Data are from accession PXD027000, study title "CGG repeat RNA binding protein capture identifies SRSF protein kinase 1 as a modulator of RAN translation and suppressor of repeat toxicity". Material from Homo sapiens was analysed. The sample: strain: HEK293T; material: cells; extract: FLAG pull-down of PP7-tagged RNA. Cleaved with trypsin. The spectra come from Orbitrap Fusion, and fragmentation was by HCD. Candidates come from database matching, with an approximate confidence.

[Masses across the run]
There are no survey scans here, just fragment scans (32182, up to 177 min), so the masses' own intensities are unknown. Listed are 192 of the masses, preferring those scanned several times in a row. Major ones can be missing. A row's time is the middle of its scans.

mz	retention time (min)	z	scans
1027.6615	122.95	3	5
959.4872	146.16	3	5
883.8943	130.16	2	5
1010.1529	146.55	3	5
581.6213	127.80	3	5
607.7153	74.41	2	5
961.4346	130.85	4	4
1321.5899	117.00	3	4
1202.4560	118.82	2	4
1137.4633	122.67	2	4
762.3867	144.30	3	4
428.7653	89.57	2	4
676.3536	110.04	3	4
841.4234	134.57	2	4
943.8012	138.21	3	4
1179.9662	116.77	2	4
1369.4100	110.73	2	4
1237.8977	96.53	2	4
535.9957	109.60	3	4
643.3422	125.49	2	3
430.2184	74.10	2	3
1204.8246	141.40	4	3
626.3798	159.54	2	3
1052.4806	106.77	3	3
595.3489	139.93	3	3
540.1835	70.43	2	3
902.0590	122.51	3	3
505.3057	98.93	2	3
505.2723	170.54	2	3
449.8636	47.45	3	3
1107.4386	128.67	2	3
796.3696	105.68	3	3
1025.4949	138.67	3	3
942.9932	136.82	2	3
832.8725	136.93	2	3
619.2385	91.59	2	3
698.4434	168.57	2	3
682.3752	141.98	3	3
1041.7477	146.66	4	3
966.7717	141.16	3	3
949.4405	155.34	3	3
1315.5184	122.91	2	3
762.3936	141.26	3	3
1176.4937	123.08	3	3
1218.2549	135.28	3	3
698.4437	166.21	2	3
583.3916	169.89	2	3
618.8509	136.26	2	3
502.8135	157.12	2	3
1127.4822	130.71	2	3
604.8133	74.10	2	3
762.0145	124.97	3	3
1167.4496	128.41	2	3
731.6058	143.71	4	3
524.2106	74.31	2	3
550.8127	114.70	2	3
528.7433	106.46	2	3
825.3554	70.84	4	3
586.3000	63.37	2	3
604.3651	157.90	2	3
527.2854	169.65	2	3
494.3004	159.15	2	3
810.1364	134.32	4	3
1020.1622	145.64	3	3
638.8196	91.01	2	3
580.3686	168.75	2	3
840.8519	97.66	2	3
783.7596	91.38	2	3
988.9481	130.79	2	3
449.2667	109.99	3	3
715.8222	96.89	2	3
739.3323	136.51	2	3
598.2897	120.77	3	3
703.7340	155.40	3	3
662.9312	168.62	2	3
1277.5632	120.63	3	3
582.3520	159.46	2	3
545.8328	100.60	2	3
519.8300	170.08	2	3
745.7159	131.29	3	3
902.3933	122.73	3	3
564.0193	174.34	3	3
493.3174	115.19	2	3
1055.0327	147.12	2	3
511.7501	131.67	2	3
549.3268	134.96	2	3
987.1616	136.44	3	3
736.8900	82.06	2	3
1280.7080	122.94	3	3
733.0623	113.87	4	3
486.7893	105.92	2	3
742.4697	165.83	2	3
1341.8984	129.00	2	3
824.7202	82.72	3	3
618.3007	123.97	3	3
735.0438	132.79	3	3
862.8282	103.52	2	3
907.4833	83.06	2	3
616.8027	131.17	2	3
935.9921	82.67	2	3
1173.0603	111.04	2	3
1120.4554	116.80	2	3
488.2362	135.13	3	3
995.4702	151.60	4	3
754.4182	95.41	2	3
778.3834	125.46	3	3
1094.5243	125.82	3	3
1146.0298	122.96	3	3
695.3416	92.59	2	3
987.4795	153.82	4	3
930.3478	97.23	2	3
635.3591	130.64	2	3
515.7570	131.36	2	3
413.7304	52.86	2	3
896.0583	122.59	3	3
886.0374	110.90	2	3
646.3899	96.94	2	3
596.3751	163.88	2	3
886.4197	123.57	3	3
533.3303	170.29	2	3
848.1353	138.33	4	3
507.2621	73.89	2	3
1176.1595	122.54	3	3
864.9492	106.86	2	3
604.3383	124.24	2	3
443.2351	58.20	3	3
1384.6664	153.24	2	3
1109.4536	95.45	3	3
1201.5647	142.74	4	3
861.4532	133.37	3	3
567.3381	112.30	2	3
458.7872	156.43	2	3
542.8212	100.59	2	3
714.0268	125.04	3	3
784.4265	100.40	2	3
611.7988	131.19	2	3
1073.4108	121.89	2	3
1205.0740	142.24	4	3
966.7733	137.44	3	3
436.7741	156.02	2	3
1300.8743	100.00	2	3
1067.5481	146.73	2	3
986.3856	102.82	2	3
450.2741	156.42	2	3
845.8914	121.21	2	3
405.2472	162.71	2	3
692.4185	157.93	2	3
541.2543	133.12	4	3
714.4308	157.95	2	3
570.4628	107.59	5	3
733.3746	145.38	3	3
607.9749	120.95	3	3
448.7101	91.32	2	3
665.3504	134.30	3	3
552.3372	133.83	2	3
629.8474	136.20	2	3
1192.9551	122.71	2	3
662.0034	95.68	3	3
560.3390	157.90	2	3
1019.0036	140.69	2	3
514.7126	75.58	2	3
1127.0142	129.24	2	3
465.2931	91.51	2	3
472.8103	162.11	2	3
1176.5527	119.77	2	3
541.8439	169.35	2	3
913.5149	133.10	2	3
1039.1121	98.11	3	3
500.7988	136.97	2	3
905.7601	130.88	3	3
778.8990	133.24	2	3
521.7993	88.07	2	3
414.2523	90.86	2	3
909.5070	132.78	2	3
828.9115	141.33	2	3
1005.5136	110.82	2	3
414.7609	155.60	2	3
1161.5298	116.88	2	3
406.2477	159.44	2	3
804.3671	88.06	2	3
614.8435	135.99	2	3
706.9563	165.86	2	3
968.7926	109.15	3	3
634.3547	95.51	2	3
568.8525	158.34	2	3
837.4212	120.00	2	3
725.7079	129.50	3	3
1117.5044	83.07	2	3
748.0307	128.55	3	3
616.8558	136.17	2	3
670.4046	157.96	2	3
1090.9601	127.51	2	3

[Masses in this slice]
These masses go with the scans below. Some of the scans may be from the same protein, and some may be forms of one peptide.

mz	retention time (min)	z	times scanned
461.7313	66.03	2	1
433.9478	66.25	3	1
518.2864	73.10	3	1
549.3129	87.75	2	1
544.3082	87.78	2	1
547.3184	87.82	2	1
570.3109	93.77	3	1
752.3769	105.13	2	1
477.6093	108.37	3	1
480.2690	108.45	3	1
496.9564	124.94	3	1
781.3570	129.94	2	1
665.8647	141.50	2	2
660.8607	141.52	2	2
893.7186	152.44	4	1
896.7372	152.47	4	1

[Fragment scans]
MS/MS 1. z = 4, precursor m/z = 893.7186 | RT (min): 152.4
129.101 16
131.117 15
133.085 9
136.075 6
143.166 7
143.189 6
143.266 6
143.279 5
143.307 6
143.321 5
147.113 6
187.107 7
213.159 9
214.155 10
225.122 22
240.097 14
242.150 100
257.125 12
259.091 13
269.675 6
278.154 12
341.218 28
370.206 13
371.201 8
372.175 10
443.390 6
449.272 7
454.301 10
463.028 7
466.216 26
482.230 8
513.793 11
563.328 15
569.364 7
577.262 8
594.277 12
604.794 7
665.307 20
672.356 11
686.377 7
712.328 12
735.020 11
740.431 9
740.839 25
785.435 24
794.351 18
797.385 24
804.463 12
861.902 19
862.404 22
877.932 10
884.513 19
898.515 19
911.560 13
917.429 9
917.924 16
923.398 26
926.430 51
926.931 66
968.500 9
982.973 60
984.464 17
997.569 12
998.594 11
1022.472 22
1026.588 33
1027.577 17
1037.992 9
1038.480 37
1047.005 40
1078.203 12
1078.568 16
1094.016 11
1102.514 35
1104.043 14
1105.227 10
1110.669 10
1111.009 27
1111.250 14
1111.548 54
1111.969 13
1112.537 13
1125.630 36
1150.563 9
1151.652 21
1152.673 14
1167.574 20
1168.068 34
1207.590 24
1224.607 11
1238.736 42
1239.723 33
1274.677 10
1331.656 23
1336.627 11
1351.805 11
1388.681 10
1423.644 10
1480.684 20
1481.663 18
Candidate: IQVLTDKIDVLLQQIEELGSEGKVEEAQGMMK
Probability: 99%
Assignments: 129.101 (y1-H2O); 147.113 (y1); 213.159 (internal VL); 214.155 (a2); 225.122 (b2-NH3); 242.150 (b2); 257.125 (internal QQ); 259.091 (internal EE); 278.154 (y2); 341.218 (b3); 370.206 (internal LQQ); 372.175 (internal IEE); 454.301 (b4); 466.216 (y4); 513.793 (b9++); 563.328 (b10++); 594.277 (y5); 665.307 (y6); 712.328 (y13++); 740.431 (b13++); 740.839 (y14++); 794.351 (y7); 797.385 (y15++); 804.463 (b14++); 861.902 (y16++); 862.404 (y16++ iso1); 911.560 (b8); 917.429 (y17-H2O++); 917.924 (y17-NH3++); 923.398 (y8); 926.430 (y17++); 926.931 (y17++ iso1); 982.973 (y18++); 998.594 (a9); 1022.472 (y9); 1026.588 (b9); 1037.992 (y19-H2O++); 1038.480 (y19-NH3++); 1047.005 (y19++); 1102.514 (y20-NH3++); 1111.009 (y20++); 1125.630 (b10); 1150.563 (y10); 1167.574 (y21++); 1168.068 (y21++ iso1); 1207.590 (y11); 1238.736 (b11); 1336.627 (y12); 1351.805 (b12); 1423.644 (y13); 1480.684 (y14)

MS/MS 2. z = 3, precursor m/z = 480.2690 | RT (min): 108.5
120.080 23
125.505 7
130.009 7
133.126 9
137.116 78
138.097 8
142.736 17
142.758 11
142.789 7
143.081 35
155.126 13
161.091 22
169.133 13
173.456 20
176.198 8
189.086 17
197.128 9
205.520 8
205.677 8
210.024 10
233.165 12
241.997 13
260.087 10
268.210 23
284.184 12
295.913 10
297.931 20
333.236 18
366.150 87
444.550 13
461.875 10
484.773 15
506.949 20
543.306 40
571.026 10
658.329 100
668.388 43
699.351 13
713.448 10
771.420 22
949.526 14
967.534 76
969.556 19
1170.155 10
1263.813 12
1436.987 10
Candidate: STFK[Label:13C(6)15N(2)]PVIDGSMLK[Label:13C(6)15N(2)]
Probability: 99%
Assignments: 120.080 (imm(F)); 137.116 (y1-H2O); 155.126 (y1); 161.091 (a2); 169.133 (internal PV-CO); 189.086 (b2); 197.128 (internal PV); 260.087 (internal DGS); 268.210 (y2); 284.184 (internal FK[Label:13C(6)15N(2)]); 333.236 (internal K[Label:13C(6)15N(2)]PV); 543.306 (y5); 658.329 (y6); 668.388 (b6); 771.420 (y7); 949.526 (y9-H2O); 967.534 (y9)

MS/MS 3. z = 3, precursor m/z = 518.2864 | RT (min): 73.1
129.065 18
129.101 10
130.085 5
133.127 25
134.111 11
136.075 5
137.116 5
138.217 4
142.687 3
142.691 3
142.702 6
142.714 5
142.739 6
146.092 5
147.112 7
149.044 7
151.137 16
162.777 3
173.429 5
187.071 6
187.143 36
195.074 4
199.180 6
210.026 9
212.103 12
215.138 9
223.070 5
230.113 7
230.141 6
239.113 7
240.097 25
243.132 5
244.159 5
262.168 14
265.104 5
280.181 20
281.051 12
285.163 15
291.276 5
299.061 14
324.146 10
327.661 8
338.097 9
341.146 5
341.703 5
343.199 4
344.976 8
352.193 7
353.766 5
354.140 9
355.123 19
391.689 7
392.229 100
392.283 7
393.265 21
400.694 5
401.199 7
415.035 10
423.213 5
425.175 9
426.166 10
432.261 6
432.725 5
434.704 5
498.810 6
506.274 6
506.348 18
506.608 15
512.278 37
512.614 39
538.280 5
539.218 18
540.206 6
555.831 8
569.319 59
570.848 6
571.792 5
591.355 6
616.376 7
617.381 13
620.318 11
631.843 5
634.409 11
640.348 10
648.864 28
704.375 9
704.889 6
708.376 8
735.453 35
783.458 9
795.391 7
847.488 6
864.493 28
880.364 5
Candidate: QQDANK[Label:2H(4)]ETQLLEK[Label:2H(4)]
Probability: 99%
Assignments: 133.127 (y1-H2O); 134.111 (y1-NH3); 151.137 (y1); 187.071 (internal DA); 212.103 (internal TQ-H2O); 215.138 (internal LE-CO); 230.113 (internal TQ); 239.113 (b2-H2O); 240.097 (b2-NH3); 243.132 (internal LE); 262.168 (y2-H2O); 280.181 (y2); 343.199 (internal TQL); 354.140 (b3-H2O); 355.123 (b3-NH3); 393.265 (y3); 400.694 (b7-H2O++); 425.175 (b4-H2O); 426.166 (b4-NH3); 498.810 (y8++); 506.348 (y4); 512.278 (precursor-H2O+++); 512.614 (precursor-NH3+++); 539.218 (b5-H2O); 540.206 (b5-NH3); 555.831 (y9++); 571.792 (b10-H2O++); 591.355 (y10++); 617.381 (y5-NH3); 634.409 (y5); 640.348 (y11-NH3++); 648.864 (y11++); 704.375 (y12-NH3++); 735.453 (y6); 864.493 (y7)

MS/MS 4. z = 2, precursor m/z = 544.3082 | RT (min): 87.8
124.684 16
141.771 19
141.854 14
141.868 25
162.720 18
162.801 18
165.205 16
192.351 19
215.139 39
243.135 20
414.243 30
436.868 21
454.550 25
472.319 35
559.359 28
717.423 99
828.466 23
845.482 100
Candidate: LEQGTSALIR
Probability: 90%
Assignments: 215.139 (a2); 243.135 (b2); 414.243 (y8-H2O++); 472.319 (y4); 559.359 (y5); 717.423 (y7); 828.466 (y8-NH3); 845.482 (y8)

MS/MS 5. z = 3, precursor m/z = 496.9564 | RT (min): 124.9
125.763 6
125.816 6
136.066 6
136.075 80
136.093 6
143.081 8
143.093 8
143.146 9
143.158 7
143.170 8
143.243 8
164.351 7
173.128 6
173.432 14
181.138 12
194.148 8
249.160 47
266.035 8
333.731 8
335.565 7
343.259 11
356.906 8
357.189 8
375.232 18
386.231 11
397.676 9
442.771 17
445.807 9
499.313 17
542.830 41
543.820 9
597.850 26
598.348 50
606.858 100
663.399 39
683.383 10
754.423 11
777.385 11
Candidate: YLQSLLAEVER[Label:13C(6)]R[Label:13C(6)]
Probability: 99%
Assignments: 136.075 (imm(Y)); 181.138 (y1); 249.160 (a2); 343.259 (y2); 386.231 (y6++); 442.771 (y7++); 499.313 (y8++); 542.830 (y9++); 597.850 (y10-H2O++); 598.348 (y10-NH3++); 606.858 (y10++); 663.399 (y11++); 683.383 (y5-NH3); 754.423 (y6-NH3)

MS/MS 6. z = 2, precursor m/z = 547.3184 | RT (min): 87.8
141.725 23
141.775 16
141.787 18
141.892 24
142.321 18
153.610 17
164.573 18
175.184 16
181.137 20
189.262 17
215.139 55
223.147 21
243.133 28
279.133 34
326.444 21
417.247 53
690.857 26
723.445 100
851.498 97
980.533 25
Relative to scan 4, the neutral mass is about 6.02 Da heavier. The peaks in common include that scan's b2. Moved by the same mass: scan 4's y7 to 723.445, y8 to 851.498.
Candidate: LEQGTSALIR[Label:13C(6)]
Probability: 85%
Assignments: 181.137 (y1); 215.139 (a2); 243.133 (b2); 417.247 (y8-H2O++); 723.445 (y7); 851.498 (y8); 980.533 (y9)

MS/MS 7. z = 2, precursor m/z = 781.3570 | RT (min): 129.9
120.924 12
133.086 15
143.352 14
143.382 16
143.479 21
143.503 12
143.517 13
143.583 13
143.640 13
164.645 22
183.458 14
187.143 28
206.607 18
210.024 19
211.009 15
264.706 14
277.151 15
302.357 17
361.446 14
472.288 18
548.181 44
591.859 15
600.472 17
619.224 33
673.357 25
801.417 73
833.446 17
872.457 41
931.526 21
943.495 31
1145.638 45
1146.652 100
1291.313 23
Candidate: [Acetyl]-MMADGAAAGAGGSPSLR
Probability: 90%
Assignments: 472.288 (y4); 548.181 (b5); 619.224 (b6); 673.357 (y7); 801.417 (y9); 872.457 (y10); 943.495 (y11)

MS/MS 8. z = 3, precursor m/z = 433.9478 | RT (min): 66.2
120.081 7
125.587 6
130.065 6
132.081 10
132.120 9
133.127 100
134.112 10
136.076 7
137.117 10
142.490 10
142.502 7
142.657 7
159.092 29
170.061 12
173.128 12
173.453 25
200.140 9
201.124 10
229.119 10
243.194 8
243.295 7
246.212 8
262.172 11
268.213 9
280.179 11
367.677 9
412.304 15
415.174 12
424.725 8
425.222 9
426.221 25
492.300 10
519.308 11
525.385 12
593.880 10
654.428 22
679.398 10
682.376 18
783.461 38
Candidate: IK[Label:2H(4)]ATVEELK[Label:2H(4)]EK[Label:2H(4)]
Probability: 99%
Assignments: 132.081 (y2-NH3++); 133.127 (y1-H2O); 134.112 (y1-NH3); 246.212 (b2); 262.172 (y2-H2O); 280.179 (y2); 412.304 (y3); 492.300 (y8++); 519.308 (y9-NH3++); 525.385 (y4); 593.880 (y10++); 654.428 (y5); 783.461 (y6)

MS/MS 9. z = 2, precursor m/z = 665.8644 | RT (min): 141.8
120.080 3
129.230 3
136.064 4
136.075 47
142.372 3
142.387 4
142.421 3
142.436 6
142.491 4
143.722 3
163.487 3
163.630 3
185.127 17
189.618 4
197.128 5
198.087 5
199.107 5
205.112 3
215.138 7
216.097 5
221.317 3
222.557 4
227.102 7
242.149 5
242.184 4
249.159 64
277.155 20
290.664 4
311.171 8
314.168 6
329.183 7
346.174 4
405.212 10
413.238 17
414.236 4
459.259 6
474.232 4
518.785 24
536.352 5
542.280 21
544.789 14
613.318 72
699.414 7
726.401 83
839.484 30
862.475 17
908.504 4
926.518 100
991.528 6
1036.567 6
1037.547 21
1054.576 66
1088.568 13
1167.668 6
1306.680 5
Candidate: YLQSLLAEVER[Label:13C(6)15N(4)]
Probability: 99%
Assignments: 136.075 (imm(Y)); 185.127 (y1); 198.087 (internal QS-H2O); 216.097 (internal QS); 242.149 (internal LQ); 249.159 (a2); 277.155 (b2); 311.171 (internal LQS-H2O); 314.168 (y2); 329.183 (internal LQS); 405.212 (b3); 413.238 (y3); 474.232 (b4-H2O); 518.785 (y9-H2O++); 542.280 (y4); 613.318 (y5); 726.401 (y6); 839.484 (y7); 908.504 (y8-H2O); 926.518 (y8); 1036.567 (y9-H2O); 1037.547 (y9-NH3); 1054.576 (y9); 1167.668 (y10)

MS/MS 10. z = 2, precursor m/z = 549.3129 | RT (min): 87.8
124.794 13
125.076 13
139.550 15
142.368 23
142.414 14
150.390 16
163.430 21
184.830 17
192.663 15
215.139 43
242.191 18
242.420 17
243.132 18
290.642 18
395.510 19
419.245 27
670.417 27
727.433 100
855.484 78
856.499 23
Compared with scan 4, this peptide measures about 10.01 Da heavier. The peaks in common include scan 4's b2. Moved by the same mass: scan 4's y7 to 727.433, y8 to 855.484.
Candidate: LEQGTSALIR[Label:13C(6)15N(4)]
Probability: 65%
Assignments: 215.139 (a2); 243.132 (b2); 419.245 (y8-H2O++); 670.417 (y6); 727.433 (y7); 855.484 (y8)

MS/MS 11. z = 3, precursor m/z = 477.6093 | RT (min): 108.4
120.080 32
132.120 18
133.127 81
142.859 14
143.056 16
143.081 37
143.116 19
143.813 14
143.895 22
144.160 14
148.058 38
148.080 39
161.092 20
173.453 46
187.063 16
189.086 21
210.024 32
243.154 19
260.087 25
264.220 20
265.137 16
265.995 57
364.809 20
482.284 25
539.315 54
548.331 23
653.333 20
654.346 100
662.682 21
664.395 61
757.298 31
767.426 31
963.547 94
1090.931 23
Candidate: STFK[Label:2H(4)]PVIDGSMLK[Label:2H(4)]
Probability: 99%
Assignments: 120.080 (imm(F)); 133.127 (y1-H2O); 161.092 (a2); 189.086 (b2); 260.087 (internal DGS); 264.220 (y2); 482.284 (y9++); 539.315 (y5); 548.331 (y10++); 654.346 (y6); 664.395 (b6); 767.426 (y7); 963.547 (y9)

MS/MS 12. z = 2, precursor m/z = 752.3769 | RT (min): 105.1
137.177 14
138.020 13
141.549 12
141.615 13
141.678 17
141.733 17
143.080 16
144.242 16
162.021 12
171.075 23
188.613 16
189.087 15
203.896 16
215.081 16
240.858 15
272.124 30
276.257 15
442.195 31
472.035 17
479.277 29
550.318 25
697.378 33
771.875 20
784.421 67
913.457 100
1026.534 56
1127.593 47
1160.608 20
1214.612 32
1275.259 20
Candidate: STTSTIESFAAQEK[Label:2H(4)]
Probability: 99%
Assignments: 143.080 (internal AA); 171.075 (b2-H2O); 189.087 (b2); 272.124 (b3-H2O); 479.277 (y4); 550.318 (y5); 697.378 (y6); 784.421 (y7); 913.457 (y8); 1026.534 (y9); 1127.593 (y10); 1214.612 (y11)

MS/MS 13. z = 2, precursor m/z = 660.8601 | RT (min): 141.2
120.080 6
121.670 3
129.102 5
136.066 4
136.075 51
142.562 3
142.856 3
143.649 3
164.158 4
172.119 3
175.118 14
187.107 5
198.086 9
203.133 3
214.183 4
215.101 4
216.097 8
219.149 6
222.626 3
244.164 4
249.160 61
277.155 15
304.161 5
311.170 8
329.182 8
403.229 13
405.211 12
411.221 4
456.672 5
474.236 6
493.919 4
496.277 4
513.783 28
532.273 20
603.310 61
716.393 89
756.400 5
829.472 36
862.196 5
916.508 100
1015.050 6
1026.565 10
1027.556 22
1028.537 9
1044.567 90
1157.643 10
Against scan 9, the neutral mass is about 10.01 Da lighter. Shared peaks include scan 9's b2 and b3. Moved by the same mass: scan 9's y1 to 175.118, y2 to 304.161, y3 to 403.229, y4 to 532.273, y5 to 603.310.
Candidate: YLQSLLAEVER
Probability: 99%
Assignments: 136.075 (imm(Y)); 175.118 (y1); 198.086 (internal QS-H2O); 216.097 (internal QS); 249.160 (a2); 277.155 (b2); 304.161 (y2); 311.170 (internal LQS-H2O); 329.182 (internal LQS); 403.229 (y3); 405.211 (b3); 474.236 (b4-H2O); 513.783 (y9-H2O++); 532.273 (y4); 603.310 (y5); 716.393 (y6); 829.472 (y7); 916.508 (y8); 1026.565 (y9-H2O); 1044.567 (y9); 1157.643 (y10)

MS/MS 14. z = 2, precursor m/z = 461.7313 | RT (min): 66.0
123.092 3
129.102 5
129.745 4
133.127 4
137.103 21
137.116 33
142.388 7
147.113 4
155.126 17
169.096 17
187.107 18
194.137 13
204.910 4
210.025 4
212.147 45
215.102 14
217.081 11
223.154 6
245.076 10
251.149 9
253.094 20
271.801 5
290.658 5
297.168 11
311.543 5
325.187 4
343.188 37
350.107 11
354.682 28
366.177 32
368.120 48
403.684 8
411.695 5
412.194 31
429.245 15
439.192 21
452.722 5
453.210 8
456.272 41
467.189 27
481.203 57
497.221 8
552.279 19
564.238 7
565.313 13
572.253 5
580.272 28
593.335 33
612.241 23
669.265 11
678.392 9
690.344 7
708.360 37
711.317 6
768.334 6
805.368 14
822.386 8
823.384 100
Candidate: VDDHLMGK[Label:13C(6)15N(2)]
Probability: 99%
Assignments: 137.116 (y1-H2O); 155.126 (y1); 187.107 (a2); 194.137 (y2-H2O); 212.147 (y2); 215.102 (b2); 223.154 (internal HL-CO); 251.149 (internal HL); 253.094 (internal DH); 297.168 (y5++); 343.188 (y3); 354.682 (y6++); 366.177 (internal DHL); 368.120 (internal DDH); 403.684 (y7-NH3++); 412.194 (y7++); 439.192 (a4); 452.722 (precursor-H2O++); 453.210 (precursor-NH3++); 456.272 (y4); 467.189 (b4); 481.203 (internal DDHL); 552.279 (a5); 580.272 (b5); 593.335 (y5); 690.344 (y6-H2O); 708.360 (y6); 711.317 (b6); 768.334 (b7); 805.368 (y7-H2O); 823.384 (y7)

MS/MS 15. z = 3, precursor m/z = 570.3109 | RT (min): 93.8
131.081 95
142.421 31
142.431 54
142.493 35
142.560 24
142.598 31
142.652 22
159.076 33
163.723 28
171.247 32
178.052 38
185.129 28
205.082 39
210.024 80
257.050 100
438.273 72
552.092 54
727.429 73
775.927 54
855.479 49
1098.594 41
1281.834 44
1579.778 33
Candidate: SASTEK[Label:13C(6)15N(2)]LEQGTSALIR[Label:13C(6)15N(4)]
Probability: 85%
Assignments: 131.081 (a2); 159.076 (b2); 185.129 (y1); 727.429 (y7); 775.927 (y14++); 855.479 (y8)

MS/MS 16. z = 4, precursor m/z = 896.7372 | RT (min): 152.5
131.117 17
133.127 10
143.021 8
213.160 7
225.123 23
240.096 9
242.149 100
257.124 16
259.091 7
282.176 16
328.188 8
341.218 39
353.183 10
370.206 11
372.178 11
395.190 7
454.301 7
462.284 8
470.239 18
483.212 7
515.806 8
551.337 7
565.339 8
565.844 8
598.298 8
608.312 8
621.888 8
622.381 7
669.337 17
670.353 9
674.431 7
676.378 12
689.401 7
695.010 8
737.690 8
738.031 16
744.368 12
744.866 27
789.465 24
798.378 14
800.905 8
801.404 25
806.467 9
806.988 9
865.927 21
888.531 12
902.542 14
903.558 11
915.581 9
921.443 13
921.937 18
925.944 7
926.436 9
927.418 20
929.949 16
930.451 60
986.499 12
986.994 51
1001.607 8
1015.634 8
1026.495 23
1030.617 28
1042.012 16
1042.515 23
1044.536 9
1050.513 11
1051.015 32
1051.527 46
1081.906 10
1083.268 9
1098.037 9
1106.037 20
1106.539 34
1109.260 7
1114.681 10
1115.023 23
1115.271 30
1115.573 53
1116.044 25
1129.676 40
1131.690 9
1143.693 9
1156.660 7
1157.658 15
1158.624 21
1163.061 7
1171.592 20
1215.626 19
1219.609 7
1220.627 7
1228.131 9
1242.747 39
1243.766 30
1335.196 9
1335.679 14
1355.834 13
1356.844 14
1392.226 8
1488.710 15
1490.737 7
Against scan 1, the neutral mass is about 12.07 Da heavier. Shared peaks include that scan's b2, b3 and b4.
Candidate: IQVLTDK[Label:2H(4)]IDVLLQQIEELGSEGK[Label:2H(4)]VEEAQGMMK[Label:2H(4)]
Probability: 99%
Assignments: 133.127 (y1-H2O); 213.160 (internal VL); 225.123 (b2-NH3); 242.149 (b2); 257.124 (internal QQ); 259.091 (internal EE); 282.176 (y2); 328.188 (internal IDV); 341.218 (b3); 370.206 (internal LQQ); 372.178 (internal IEE); 454.301 (b4); 462.284 (internal LTDK[Label:2H(4)]); 470.239 (y4); 515.806 (b9++); 565.339 (b10++); 565.844 (b10++ iso1); 598.298 (y5); 608.312 (y11++); 621.888 (b11++); 669.337 (y6); 744.866 (y14++); 798.378 (y7); 801.404 (y15++); 865.927 (y16++); 915.581 (b8); 921.443 (y17-H2O++); 921.937 (y17-NH3++); 927.418 (y8); 930.451 (y17++); 986.994 (y18++); 1026.495 (y9); 1030.617 (b9); 1042.012 (y19-H2O++); 1042.515 (y19-NH3++); 1051.015 (y19++); 1081.906 (y29+++); 1106.037 (y20-H2O++); 1106.539 (y20-NH3++); 1129.676 (b10); 1158.624 (y10); 1163.061 (y21-NH3++); 1171.592 (y21++); 1215.626 (y11); 1219.609 (y22-NH3++); 1228.131 (y22++); 1242.747 (b11); 1335.196 (y24++); 1355.834 (b12); 1356.844 (b12 iso1); 1488.710 (y14)

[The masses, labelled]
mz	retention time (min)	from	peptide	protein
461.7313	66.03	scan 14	VDDHLMGK[Label:13C(6)15N(2)]	LUC7L3
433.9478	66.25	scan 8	IK[Label:2H(4)]ATVEELK[Label:2H(4)]EK[Label:2H(4)]	LUC7L3
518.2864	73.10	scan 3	QQDANK[Label:2H(4)]ETQLLEK[Label:2H(4)]	MAP7D3
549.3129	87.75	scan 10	LEQGTSALIR[Label:13C(6)15N(4)] (uncertain)	MAP7D3, if the peptide is right
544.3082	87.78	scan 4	LEQGTSALIR	MAP7D3
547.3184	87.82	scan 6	LEQGTSALIR[Label:13C(6)]	MAP7D3
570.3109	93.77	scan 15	SASTEK[Label:13C(6)15N(2)]LEQGTSALIR[Label:13C(6)15N(4)]	MAP7D3
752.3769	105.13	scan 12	STTSTIESFAAQEK[Label:2H(4)]	LUC7L3
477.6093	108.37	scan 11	STFK[Label:2H(4)]PVIDGSMLK[Label:2H(4)]	MAP7D3
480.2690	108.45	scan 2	STFK[Label:13C(6)15N(2)]PVIDGSMLK[Label:13C(6)15N(2)]	MAP7D3
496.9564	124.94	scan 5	YLQSLLAEVER[Label:13C(6)]R[Label:13C(6)]	LUC7L3
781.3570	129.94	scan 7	[Acetyl]-MMADGAAAGAGGSPSLR	MAP7D3
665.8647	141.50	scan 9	YLQSLLAEVER[Label:13C(6)15N(4)]	LUC7L3
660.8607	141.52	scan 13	YLQSLLAEVER	LUC7L3
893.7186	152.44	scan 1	IQVLTDKIDVLLQQIEELGSEGKVEEAQGMMK	LUC7L3
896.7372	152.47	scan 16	IQVLTDK[Label:2H(4)]IDVLLQQIEELGSEGK[Label:2H(4)]VEEAQGMMK[Label:2H(4)]	LUC7L3

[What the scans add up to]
- Scans 1, 5, 8, 9, 12, 13, 14 and 16: 6 peptides of Luc7-like protein 3 (LUC7L3, O95232). These scans cover residues 88-99, 129-160, 174-187, 208-215 and 223-233 of its 432 residues.
- Scans 2, 3, 4, 6, 7, 11 and 15: 5 peptides of MAP7 domain-containing protein 3 (MAP7D3, Q8IWC1). These scans cover residues 1-17, 52-64, 82-94 and 183-198 of its 876 residues. Scan 10 may belong here too.